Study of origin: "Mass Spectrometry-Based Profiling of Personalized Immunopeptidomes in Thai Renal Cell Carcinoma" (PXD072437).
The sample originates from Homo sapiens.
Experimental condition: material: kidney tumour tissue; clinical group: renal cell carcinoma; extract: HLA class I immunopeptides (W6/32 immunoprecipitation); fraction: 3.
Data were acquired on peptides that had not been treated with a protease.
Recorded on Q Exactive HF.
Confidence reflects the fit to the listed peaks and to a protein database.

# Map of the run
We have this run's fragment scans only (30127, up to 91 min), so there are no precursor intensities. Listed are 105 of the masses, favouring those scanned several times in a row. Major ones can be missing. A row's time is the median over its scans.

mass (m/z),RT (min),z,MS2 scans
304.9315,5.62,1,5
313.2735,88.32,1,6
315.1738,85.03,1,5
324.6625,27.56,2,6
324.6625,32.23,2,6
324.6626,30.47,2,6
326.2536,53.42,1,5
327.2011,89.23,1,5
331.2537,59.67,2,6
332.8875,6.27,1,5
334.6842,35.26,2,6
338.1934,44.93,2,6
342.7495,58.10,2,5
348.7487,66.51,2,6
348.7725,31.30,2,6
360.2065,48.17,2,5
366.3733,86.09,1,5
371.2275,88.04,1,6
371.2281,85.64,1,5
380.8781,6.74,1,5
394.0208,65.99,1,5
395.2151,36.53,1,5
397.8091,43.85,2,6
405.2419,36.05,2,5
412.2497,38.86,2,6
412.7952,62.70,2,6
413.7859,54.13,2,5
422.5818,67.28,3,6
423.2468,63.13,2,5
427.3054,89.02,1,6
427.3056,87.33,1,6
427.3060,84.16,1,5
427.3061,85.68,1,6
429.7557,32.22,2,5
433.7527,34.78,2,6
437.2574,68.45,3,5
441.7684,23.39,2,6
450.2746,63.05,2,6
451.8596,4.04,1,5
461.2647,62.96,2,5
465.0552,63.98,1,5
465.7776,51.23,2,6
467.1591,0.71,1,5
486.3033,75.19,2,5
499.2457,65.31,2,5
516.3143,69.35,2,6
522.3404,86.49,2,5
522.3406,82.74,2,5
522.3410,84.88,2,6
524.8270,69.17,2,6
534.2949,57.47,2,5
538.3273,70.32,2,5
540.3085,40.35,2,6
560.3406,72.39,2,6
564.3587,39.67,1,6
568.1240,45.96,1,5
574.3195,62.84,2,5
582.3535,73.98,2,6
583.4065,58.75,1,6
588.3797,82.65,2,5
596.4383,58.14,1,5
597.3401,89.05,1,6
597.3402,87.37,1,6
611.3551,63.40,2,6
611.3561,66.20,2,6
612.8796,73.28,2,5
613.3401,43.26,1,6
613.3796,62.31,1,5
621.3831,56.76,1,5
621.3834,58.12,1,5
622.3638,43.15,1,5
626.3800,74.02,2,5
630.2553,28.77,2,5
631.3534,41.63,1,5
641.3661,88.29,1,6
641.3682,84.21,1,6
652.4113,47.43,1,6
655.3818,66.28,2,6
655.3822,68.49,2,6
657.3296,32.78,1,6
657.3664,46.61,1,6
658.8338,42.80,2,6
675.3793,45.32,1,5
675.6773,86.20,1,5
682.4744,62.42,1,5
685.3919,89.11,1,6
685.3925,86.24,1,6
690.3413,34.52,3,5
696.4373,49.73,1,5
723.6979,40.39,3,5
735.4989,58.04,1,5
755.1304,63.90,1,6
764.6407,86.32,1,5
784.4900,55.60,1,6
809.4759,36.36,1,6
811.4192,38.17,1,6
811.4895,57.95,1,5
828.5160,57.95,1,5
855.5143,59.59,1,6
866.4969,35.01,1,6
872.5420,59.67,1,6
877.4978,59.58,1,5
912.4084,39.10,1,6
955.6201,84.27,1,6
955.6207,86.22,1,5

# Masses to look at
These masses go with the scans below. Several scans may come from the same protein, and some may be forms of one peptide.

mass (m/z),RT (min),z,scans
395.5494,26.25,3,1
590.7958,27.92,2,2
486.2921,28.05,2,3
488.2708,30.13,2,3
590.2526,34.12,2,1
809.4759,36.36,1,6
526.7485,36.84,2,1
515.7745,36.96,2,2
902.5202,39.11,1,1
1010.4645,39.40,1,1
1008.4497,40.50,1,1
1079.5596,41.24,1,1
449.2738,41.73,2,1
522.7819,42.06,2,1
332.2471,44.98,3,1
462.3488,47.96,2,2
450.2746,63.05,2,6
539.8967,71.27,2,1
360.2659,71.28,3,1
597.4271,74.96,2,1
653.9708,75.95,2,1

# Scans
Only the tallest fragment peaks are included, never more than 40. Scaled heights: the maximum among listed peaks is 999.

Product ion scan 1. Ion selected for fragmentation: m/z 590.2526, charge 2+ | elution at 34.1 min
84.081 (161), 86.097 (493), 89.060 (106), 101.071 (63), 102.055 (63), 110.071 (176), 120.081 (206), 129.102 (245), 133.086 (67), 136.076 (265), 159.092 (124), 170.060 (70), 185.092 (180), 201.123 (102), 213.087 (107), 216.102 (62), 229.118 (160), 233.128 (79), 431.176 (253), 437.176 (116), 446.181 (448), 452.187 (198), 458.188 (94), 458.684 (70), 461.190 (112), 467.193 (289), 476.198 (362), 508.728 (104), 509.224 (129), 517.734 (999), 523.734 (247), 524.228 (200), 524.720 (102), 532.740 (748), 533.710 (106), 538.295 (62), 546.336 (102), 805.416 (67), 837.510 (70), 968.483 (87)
Peak labels: no assignments
Top candidate: unknown

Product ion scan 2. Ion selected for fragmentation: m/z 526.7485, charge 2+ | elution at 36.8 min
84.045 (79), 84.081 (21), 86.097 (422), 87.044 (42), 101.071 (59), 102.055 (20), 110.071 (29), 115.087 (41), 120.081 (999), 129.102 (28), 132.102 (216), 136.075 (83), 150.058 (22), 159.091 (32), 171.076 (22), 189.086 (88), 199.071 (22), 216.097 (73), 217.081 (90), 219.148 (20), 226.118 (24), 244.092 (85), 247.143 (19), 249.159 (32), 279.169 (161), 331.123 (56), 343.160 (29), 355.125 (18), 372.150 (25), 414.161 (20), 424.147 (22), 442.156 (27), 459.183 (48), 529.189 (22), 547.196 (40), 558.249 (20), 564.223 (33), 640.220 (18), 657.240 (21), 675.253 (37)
Peak labels: 132.102 = y(1)+; 279.169 = y(2)+; 217.081 = b(2)+; 547.196 = b(5)+; 675.253 = b(6)+; 199.071 = b(2)-H2O+; 414.161 = b(4)-H2O+; 529.189 = b(5)-H2O+; 657.240 = b(6)-H2O+; 189.086 = a(2)+; 216.097 = int. SQ; 219.148 = int. VF-CO; 244.092 = int. QD; 247.143 = int. VF; 331.123 = int. SQD; 343.160 = int. DQV; 372.150 = int. QDQ; 459.183 = int. SQDQ; 84.045 = Imm-E-H2O; 86.097 = Imm-L/I; 101.071 = Imm-Q; 102.055 = Imm-E; 120.081 = Imm-F
Top candidate: SESQDQVFL
How sure: 99%
Protein: Integrator complex subunit 1 (INTS1, Q8N201)

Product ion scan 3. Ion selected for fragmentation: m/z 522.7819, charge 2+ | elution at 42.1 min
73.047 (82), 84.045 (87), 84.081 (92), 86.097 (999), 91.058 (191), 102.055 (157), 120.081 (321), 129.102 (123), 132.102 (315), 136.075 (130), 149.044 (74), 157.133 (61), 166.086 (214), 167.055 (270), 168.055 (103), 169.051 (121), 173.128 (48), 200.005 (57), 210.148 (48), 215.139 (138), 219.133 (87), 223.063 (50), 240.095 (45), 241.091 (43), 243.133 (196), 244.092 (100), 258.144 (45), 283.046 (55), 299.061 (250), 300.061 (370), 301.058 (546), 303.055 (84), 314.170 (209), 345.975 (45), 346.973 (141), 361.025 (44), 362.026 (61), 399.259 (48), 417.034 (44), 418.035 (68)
Peak labels: 132.102 = y(1)+; 219.133 = y(2)+; 243.133 = b(2)+; 314.170 = b(3)+; 258.144 = y(3)-H2O+; 215.139 = a(2)+; 84.045 = Imm-E-H2O; 86.097 = Imm-L/I; 102.055 = Imm-E
Top candidate: LEALVNEGSL
How sure: 90%
Protein: RILP-like protein 2 (RILPL2, Q969X0)

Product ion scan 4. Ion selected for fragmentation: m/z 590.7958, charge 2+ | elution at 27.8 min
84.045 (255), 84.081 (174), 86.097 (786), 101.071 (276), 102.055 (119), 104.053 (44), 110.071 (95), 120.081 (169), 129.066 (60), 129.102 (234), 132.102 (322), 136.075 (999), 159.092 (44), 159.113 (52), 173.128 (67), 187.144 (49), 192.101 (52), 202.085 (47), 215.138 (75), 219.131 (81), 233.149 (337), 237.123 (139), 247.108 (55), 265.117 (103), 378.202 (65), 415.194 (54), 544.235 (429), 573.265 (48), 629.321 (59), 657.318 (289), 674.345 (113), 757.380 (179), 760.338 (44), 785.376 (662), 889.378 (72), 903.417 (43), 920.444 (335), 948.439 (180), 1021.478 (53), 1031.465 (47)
Peak labels: 132.102 = y(1)+; 233.149 = y(2)+; 415.194 = b(3)+; 544.235 = b(4)+; 657.318 = b(5)+; 785.376 = b(6)+; 948.439 = b(7)+; 215.138 = y(2)-H2O+; 378.202 = y(3)-H2O+; 629.321 = a(5)+; 757.380 = a(6)+; 920.444 = a(7)+; 237.123 = int. YT-CO; 247.108 = int. YT-H2O; 265.117 = int. YT; 84.045 = Imm-E-H2O; 86.097 = Imm-L/I; 101.071 = Imm-Q; 102.055 = Imm-E; 136.075 = Imm-Y
Top candidate: REEELQYTL
How sure: 99%
Protein: Multimerin-2 (MMRN2, Q9H8L6)

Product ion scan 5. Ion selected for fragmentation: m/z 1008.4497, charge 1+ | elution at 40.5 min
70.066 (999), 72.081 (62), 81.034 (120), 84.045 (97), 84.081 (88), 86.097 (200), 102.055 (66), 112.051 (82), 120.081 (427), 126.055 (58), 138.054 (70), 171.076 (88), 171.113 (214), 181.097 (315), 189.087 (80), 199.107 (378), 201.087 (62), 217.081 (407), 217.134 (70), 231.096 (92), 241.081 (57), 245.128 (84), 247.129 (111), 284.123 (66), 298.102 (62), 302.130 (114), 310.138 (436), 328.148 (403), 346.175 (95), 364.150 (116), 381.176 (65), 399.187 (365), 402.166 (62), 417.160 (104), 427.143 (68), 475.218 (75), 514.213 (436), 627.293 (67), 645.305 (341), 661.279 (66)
Peak labels: 247.129 = y(2)+; 645.305 = y(6)+; 217.081 = b(2)+; 364.150 = b(3)+; 627.293 = y(6)-H2O+; 189.087 = a(2)+; 310.138 = int. PTE-H2O; 328.148 = int. PTE; 346.175 = int. FPT; 399.187 = int. PTEA; 417.160 = int. TEAD; 475.218 = int. EFPT; 514.213 = int. PTEAD; 70.066 = Imm-P; 84.045 = Imm-E-H2O; 86.097 = Imm-L/I; 102.055 = Imm-E; 120.081 = Imm-F
Top candidate: SEFPTEADL
How sure: 90%
Protein: Amyloid beta precursor like protein 2 (APLP2, Q06481)

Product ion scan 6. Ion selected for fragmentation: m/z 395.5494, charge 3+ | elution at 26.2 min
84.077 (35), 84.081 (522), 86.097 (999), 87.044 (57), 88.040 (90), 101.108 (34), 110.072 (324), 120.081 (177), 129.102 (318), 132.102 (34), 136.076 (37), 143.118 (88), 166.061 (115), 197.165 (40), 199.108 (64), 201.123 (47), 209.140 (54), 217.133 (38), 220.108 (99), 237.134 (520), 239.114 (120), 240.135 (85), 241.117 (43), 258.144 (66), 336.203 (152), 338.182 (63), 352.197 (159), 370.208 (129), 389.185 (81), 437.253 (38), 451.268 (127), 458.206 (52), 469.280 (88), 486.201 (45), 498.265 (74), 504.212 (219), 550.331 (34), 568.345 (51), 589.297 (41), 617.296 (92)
Peak labels: 132.102 = y(1)+; 370.208 = y(3)+; 469.280 = y(4)+; 568.345 = y(5)+; 258.144 = b(2)+; 389.185 = b(3)+; 504.212 = b(4)+; 617.296 = b(5)+; 352.197 = y(3)-H2O+; 451.268 = y(4)-H2O+; 550.331 = y(5)-H2O+; 240.135 = b(2)-H2O+; 241.117 = b(2)-NH3+; 486.201 = b(4)-H2O+; 101.108 = a(1)+; 589.297 = a(5)+; 209.140 = int. VH-CO; 237.134 = int. VH; 239.114 = int. HT; 336.203 = int. VVH; 338.182 = int. VHT; 437.253 = int. VVHT; 84.081 = Imm-K-NH3; 86.097 = Imm-L/I; 88.040 = Imm-D; 110.072 = Imm-H
Top candidate: KEMDIVVHTL
How sure: 99%
Protein: Vacuolar protein sorting-associated protein 26B (VPS26B, Q4G0F5)

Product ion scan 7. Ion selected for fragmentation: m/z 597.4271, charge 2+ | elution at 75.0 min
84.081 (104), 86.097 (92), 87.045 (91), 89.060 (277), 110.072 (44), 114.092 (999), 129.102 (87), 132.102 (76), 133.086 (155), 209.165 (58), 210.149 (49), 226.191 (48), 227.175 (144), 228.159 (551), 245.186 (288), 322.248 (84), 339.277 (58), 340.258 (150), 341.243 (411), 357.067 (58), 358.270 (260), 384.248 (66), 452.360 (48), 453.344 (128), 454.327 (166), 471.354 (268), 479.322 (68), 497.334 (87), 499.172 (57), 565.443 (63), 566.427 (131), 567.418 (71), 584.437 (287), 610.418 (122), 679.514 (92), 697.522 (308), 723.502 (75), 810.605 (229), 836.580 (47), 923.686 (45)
Peak labels: 132.102 = y(1)+; 245.186 = y(2)+; 358.270 = y(3)+; 471.354 = y(4)+; 584.437 = y(5)+; 697.522 = y(6)+; 497.334 = b(4)+; 610.418 = b(5)+; 723.502 = b(6)+; 836.580 = b(7)+; 114.092 = y(1)-H2O+; 227.175 = y(2)-H2O+; 340.258 = y(3)-H2O+; 453.344 = y(4)-H2O+; 479.322 = b(4)-H2O+; 86.097 = Imm-L/I
Top candidate: ALRRLLLLLL
How sure: 99%
Protein: Protein shisa-6 (SHISA6, Q6ZSJ9)

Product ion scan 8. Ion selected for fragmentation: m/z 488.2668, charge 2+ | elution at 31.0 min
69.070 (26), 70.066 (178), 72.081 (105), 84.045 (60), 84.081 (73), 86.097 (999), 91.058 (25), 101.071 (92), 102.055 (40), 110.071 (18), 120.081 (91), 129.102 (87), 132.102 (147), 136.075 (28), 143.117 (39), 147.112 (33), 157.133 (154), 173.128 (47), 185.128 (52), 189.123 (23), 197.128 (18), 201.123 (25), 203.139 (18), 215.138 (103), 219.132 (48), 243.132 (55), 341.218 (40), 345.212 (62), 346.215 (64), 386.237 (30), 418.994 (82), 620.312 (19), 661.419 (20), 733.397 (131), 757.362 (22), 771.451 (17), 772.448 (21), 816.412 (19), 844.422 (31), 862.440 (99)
Peak labels: 132.102 = y(1)+; 189.123 = y(2)+; 733.397 = y(7)+; 862.440 = y(8)+; 243.132 = b(2)+; 844.422 = b(8)+; 215.138 = a(2)+; 70.066 = Imm-P; 84.045 = Imm-E-H2O; 86.097 = Imm-L/I; 102.055 = Imm-E; 120.081 = Imm-F
Top candidate: IEFRGPSGL
How sure: 95%
Protein: NADH-cytochrome b5 reductase 3 (CYB5R3, P00387)

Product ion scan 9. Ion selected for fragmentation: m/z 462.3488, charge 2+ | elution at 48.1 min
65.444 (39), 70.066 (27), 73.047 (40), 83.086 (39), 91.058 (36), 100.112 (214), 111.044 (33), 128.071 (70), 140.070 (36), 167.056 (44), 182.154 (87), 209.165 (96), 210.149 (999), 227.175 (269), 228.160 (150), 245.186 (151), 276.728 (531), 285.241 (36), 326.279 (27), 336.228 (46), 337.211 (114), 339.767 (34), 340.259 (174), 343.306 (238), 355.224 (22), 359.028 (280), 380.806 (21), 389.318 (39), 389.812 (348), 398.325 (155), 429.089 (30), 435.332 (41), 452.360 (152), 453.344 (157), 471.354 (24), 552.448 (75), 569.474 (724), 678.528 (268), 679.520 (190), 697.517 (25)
Peak labels: 245.186 = y(2)+; 471.354 = y(4)+; 697.517 = y(6)+; 227.175 = b(2)+; 340.259 = b(3)+; 453.344 = b(4)+; 209.165 = b(2)-H2O+; 435.332 = b(4)-H2O+
Top candidate: LLLLLLLL
How sure: 25%
Other contenders: IILLLLLI, 10%; ILLLLLII, 10%
Protein: Nesprin-2 (SYNE2, Q8WXH0) (or a close relative), if the peptide is right

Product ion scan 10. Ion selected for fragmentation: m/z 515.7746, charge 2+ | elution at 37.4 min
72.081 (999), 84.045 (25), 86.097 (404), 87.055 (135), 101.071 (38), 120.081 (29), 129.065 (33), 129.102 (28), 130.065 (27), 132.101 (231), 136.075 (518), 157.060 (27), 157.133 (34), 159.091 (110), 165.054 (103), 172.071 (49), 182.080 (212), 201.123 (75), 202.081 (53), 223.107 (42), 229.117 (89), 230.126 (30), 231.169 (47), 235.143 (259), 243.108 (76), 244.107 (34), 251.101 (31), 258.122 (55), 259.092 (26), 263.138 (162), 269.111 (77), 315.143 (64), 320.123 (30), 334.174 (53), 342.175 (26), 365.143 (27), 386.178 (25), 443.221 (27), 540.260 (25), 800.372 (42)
Peak labels: 132.101 = y(1)+; 231.169 = y(2)+; 229.117 = b(2)+; 800.372 = b(8)+; 540.260 = b(5)-H2O+; 201.123 = a(2)+; 172.071 = int. GN; 243.108 = int. GNA; 259.092 = int. EE; 342.175 = int. GNAV; 72.081 = Imm-V; 84.045 = Imm-E-H2O; 86.097 = Imm-L/I; 87.055 = Imm-N
Top candidate: VEESIGNAVL
How sure: 90%
Protein: TBC1 domain family member 14 (TBC1D14, Q9P2M4)

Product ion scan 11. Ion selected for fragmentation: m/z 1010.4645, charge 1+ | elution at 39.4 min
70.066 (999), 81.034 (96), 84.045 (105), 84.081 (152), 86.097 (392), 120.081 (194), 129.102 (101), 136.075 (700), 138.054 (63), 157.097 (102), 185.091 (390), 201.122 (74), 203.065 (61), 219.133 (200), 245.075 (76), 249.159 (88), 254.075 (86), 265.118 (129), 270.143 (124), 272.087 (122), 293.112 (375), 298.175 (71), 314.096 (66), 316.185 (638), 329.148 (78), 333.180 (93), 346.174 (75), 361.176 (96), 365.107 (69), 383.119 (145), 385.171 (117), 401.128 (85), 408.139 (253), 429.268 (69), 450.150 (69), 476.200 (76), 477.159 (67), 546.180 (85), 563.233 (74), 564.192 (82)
Peak labels: 219.133 = y(2)+; 316.185 = y(3)+; 429.268 = y(4)+; 293.112 = b(2)+; 408.139 = b(3)+; 201.122 = y(2)-H2O+; 298.175 = y(3)-H2O+; 477.159 = b(4)-H2O+; 564.192 = b(5)-H2O+; 265.118 = a(2)+; 157.097 = int. PS-CO; 185.091 = int. PS; 203.065 = int. DS; 245.075 = int. ED; 70.066 = Imm-P; 84.045 = Imm-E-H2O; 86.097 = Imm-L/I; 136.075 = Imm-Y
Top candidate: YEDSSLPSI
How sure: 99%
Protein: Hepatocyte nuclear factor 4-alpha (HNF4A, P41235)

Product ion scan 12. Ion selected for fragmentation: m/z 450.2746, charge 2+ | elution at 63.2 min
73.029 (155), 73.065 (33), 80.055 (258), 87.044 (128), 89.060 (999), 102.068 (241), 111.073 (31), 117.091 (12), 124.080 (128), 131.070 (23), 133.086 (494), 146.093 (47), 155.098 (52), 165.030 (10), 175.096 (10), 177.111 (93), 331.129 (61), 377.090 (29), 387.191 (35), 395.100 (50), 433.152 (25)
Peak labels: no assignments
Top candidate: no confident match

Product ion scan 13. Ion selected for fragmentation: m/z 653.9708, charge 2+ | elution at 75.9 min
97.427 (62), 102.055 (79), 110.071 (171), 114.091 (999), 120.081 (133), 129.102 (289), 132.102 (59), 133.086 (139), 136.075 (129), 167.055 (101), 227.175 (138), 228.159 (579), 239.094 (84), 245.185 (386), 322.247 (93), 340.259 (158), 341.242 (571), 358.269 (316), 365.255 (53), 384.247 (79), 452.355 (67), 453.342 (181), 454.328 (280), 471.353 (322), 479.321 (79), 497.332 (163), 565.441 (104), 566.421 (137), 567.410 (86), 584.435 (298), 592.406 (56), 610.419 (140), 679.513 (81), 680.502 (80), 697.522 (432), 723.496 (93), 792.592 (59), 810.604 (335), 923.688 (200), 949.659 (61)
Against scan 7, the neutral mass is about 113.09 Da heavier. Recurring here: scan 7's b(5)+, b(6)+, y(1)+, y(2)+, y(3)+, y(4)+, y(5)+ and y(6)+. Shifted by that mass: that scan's b(7)+ to 949.659 (b(8)+ here).
Peak labels: 132.102 = y(1)+; 245.185 = y(2)+; 358.269 = y(3)+; 471.353 = y(4)+; 584.435 = y(5)+; 697.522 = y(6)+; 810.604 = y(7)+; 497.332 = b(4)+; 610.419 = b(5)+; 723.496 = b(6)+; 949.659 = b(8)+; 114.091 = y(1)-H2O+; 227.175 = y(2)-H2O+; 340.259 = y(3)-H2O+; 453.342 = y(4)-H2O+; 479.321 = b(4)-H2O+; 592.406 = b(5)-H2O+
Top candidate: ALRRLLLLLLL
How sure: 99%
Protein: Protein shisa-6 (SHISA6, Q6ZSJ9)

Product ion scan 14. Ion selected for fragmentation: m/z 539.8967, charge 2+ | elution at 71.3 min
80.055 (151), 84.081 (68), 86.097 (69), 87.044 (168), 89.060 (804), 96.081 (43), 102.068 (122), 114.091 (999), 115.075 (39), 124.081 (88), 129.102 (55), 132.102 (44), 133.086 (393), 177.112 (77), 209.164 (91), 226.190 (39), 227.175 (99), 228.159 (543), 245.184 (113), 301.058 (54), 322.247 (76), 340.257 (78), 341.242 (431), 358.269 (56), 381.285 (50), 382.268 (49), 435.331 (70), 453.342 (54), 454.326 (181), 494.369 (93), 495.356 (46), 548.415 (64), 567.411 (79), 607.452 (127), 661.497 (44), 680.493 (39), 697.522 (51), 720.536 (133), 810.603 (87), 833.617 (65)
Peak labels: 132.102 = y(1)+; 245.184 = y(2)+; 358.269 = y(3)+; 697.522 = y(6)+; 810.603 = y(7)+; 382.268 = b(3)+; 495.356 = b(4)+; 114.091 = y(1)-H2O+; 227.175 = y(2)-H2O+; 340.257 = y(3)-H2O+; 453.342 = y(4)-H2O+; 86.097 = Imm-L/I
Top candidate: (ac)-LLLLLLLLL
How sure: 40%
Other contenders: (ac)-IILLLLLII, 15%; (ac)-LLILLLLLI, 5%
Protein: Nesprin-2 (SYNE2, Q8WXH0) (or a close relative), if the peptide is right

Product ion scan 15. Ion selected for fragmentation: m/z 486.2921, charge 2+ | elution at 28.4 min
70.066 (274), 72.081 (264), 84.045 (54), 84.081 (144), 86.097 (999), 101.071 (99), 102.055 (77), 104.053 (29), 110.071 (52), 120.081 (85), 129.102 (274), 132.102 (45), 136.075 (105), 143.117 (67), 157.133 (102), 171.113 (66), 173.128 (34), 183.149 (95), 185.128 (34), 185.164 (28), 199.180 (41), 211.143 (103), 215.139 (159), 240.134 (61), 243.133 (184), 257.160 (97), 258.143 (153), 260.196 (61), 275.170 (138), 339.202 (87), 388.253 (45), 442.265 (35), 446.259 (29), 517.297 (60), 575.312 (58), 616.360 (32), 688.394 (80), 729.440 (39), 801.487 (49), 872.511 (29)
Peak labels: 132.102 = y(1)+; 260.196 = y(2)+; 446.259 = y(4)+; 517.297 = y(5)+; 616.360 = y(6)+; 243.133 = b(2)+; 215.139 = a(2)+; 143.117 = int. VA-CO; 171.113 = int. VA; 240.134 = int. EK-H2O; 258.143 = int. EK; 72.081 = Imm-V; 84.045 = Imm-E-H2O; 84.081 = Imm-K-NH3; 86.097 = Imm-L/I; 102.055 = Imm-E
Top candidate: IEIVAGEKL
How sure: 99%
Protein: Dixin (DIXDC1, Q155Q3)

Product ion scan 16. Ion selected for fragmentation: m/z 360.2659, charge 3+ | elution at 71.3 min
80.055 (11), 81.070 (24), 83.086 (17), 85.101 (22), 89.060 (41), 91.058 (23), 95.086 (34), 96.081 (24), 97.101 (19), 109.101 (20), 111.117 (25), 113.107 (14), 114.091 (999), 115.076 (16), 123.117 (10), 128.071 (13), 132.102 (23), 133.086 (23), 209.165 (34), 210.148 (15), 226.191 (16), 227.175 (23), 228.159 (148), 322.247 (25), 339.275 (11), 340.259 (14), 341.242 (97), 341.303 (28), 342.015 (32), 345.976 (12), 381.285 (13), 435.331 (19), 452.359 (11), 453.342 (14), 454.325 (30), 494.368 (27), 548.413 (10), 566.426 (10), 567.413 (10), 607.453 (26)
Peak labels: 132.102 = y(1)+; 114.091 = y(1)-H2O+; 227.175 = y(2)-H2O+; 340.259 = y(3)-H2O+; 453.342 = y(4)-H2O+
Top candidate: (ac)-LLLLLLLLL
How sure: 25%
Other contenders: (ac)-IILLLLLII, 10%
Protein: Nesprin-2 (SYNE2, Q8WXH0) (or a close relative), if the peptide is right

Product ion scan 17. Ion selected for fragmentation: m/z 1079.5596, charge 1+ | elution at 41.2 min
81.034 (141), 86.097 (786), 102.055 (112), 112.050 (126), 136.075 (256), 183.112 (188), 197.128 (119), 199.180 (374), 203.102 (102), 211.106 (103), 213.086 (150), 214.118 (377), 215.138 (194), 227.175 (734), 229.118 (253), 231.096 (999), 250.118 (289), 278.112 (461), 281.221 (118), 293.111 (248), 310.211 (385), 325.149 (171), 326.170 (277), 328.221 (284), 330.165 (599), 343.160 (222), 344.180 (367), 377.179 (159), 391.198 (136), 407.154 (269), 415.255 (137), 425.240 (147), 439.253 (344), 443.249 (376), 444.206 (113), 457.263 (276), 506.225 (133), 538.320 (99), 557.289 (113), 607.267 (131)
Peak labels: 227.175 = b(2)+; 328.221 = b(3)+; 457.263 = b(4)+; 229.118 = y(2)-H2O+; 506.225 = y(4)-H2O+; 439.253 = b(4)-H2O+; 538.320 = b(5)-H2O+; 199.180 = a(2)+; 325.149 = int. EVN-H2O; 326.170 = int. LTE-H2O; 330.165 = int. TEV; 343.160 = int. EVN; 344.180 = int. LTE; 377.179 = int. VNY; 407.154 = int. NYE; 443.249 = int. LTEV; 444.206 = int. TEVN; 86.097 = Imm-L/I; 102.055 = Imm-E; 136.075 = Imm-Y
Top candidate: ILTEVNYEV
How sure: 90%
Protein: Caspase-8 (CASP8, Q14790)

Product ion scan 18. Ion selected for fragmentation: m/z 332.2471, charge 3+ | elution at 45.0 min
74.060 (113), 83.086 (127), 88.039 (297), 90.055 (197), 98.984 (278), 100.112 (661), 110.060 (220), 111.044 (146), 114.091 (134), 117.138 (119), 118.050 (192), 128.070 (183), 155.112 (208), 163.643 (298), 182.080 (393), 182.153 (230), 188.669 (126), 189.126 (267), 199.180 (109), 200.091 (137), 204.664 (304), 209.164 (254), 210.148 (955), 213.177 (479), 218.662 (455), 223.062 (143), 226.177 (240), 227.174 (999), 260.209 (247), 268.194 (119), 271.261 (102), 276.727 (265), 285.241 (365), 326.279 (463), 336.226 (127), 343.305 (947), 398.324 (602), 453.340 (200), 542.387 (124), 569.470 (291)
Peak labels: 90.055 = y(1)+; 542.387 = y(5)+; 227.174 = b(2)+; 453.340 = b(4)+; 209.164 = b(2)-H2O+; 199.180 = a(2)+
Top candidate: LLLLLLLLA
How sure: 55%
Other contenders: ILLLLLIIA, 20%; ILILLLLLA, 5%; ILLLIILLA, 5%
Protein: Nesprin-2 (SYNE2, Q8WXH0) (or a close relative)

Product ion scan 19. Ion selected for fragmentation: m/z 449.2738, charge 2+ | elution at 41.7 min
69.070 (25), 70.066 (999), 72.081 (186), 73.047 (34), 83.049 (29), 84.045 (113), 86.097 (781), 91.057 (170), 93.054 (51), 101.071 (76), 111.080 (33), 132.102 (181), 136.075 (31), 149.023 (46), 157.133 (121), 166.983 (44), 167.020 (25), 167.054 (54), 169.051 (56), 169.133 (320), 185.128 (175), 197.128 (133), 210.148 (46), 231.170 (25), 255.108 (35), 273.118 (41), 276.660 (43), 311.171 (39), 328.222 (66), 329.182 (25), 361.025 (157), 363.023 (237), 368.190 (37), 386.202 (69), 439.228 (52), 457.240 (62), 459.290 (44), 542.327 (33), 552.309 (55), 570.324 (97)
Peak labels: 132.102 = y(1)+; 231.170 = y(2)+; 328.222 = y(3)+; 185.128 = b(2)+; 570.324 = b(6)+; 552.309 = b(6)-H2O+; 157.133 = a(2)+; 542.327 = a(6)+; 169.133 = int. PV-CO; 197.128 = int. PV; 255.108 = int. GSQ-H2O; 273.118 = int. GSQ; 329.182 = int. AIGS; 386.202 = int. IGSQ; 70.066 = Imm-P; 72.081 = Imm-V; 84.045 = Imm-Q-NH3; 86.097 = Imm-L/I; 101.071 = Imm-Q
Top candidate: IAIGSQPVL
How sure: 40%
Other contenders: INTLQPVL, 30%; KEAQLPVI, 15%; LASLANPVL, 10%
Protein: Endoplasmic reticulum lectin 1 (ERLEC1, Q96DZ1), if the peptide is right

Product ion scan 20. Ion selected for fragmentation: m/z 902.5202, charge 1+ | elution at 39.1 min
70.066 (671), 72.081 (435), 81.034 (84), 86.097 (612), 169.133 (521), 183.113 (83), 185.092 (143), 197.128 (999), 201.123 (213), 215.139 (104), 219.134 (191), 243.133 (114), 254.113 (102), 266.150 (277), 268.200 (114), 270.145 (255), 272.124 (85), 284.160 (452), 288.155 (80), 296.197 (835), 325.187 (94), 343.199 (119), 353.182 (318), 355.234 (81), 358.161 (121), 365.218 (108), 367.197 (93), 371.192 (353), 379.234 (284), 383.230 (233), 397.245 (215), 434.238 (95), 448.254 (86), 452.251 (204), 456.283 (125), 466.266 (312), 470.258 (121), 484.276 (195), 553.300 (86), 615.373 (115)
Peak labels: 219.134 = y(2)+; 615.373 = y(6)+; 201.123 = b(2)+; 288.155 = b(3)+; 484.276 = b(5)+; 367.197 = b(4)-H2O+; 466.266 = b(5)-H2O+; 456.283 = a(5)+; 254.113 = int. SSP-H2O; 266.150 = int. SPV-H2O; 272.124 = int. SSP; 284.160 = int. SPV; 296.197 = int. PVV; 371.192 = int. SSPV; 383.230 = int. SPVV; 397.245 = int. PVVT; 70.066 = Imm-P; 72.081 = Imm-V; 86.097 = Imm-L/I
Top candidate: ISSPVVTSL
How sure: 50%
Other contenders: ISSPVLSLS, 45%
Protein: HEAT repeat-containing protein 1 (HEATR1, Q9H583), if the peptide is right

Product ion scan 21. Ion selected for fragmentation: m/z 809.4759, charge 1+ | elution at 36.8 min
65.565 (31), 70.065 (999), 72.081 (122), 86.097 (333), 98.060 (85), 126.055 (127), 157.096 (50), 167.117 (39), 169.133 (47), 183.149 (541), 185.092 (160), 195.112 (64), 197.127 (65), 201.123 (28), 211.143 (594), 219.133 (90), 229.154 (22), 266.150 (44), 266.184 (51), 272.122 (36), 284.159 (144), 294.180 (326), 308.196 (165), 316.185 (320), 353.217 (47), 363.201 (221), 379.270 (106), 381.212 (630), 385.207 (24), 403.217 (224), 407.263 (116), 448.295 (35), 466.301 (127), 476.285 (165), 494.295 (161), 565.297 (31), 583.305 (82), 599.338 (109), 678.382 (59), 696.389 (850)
Peak labels: 219.133 = y(2)+; 316.185 = y(3)+; 403.217 = y(4)+; 599.338 = y(6)+; 696.389 = y(7)+; 211.143 = b(2)+; 308.196 = b(3)+; 407.263 = b(4)+; 494.295 = b(5)+; 678.382 = b(7)+; 201.123 = y(2)-H2O+; 385.207 = y(4)-H2O+; 476.285 = b(5)-H2O+; 183.149 = a(2)+; 379.270 = a(4)+; 466.301 = a(5)+; 157.096 = int. SP-CO; 167.117 = int. PP-CO; 169.133 = int. PV-CO; 185.092 = int. SP; 195.112 = int. PP; 197.127 = int. PV; 266.150 = int. PVS-H2O; 272.122 = int. SPS; 284.159 = int. PVS; 294.180 = int. PPV; 381.212 = int. PPVS; 565.297 = int. PPVSPS; 70.065 = Imm-P; 72.081 = Imm-V; 86.097 = Imm-L/I
Top candidate: IPPVSPSI
How sure: 90%
Protein: Arrestin domain-containing protein 3 (ARRDC3, Q96B67)

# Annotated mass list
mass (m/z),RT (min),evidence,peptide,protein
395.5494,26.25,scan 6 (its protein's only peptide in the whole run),KEMDIVVHTL,VPS26B (rests on one peptide)
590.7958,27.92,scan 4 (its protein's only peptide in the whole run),REEELQYTL,MMRN2 (rests on one peptide)
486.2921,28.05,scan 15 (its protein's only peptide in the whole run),IEIVAGEKL,DIXDC1 (rests on one peptide)
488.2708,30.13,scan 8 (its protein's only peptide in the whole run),IEFRGPSGL,CYB5R3 (rests on one peptide)
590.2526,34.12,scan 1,not assigned,-
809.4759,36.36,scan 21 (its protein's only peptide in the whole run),IPPVSPSI,ARRDC3 (rests on one peptide)
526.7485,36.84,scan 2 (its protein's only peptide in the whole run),SESQDQVFL,INTS1 (rests on one peptide)
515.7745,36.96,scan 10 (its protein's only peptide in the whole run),VEESIGNAVL,TBC1D14 (rests on one peptide)
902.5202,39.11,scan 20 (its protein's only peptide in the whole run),ISSPVVTSL (uncertain),"HEATR1, if the peptide is right (rests on one peptide)"
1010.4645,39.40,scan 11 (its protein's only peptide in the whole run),YEDSSLPSI,HNF4A (rests on one peptide)
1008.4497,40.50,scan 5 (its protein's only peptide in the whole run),SEFPTEADL,APLP2 (rests on one peptide)
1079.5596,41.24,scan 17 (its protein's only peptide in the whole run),ILTEVNYEV,CASP8 (rests on one peptide)
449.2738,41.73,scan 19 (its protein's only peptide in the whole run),IAIGSQPVL (only a guess),"ERLEC1, if the peptide is right (rests on one peptide)"
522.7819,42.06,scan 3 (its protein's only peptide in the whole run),LEALVNEGSL,RILPL2 (rests on one peptide)
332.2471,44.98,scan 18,LLLLLLLLA (I or L uncertain),SYNE2 (or a close relative)
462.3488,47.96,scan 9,LLLLLLLL (only a guess),"SYNE2 (or a close relative), if the peptide is right"
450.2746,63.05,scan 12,not assigned,-
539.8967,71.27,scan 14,(ac)-LLLLLLLLL (only a guess),"SYNE2 (or a close relative), if the peptide is right"
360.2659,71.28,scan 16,(ac)-LLLLLLLLL (only a guess),"SYNE2 (or a close relative), if the peptide is right"
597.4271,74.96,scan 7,ALRRLLLLLL,SHISA6
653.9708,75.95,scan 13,ALRRLLLLLLL,SHISA6

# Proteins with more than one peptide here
- Scans 7 and 13: 2 peptides of Protein shisa-6 (SHISA6, Q6ZSJ9). These scans cover residues 2-12 of its 500 residues.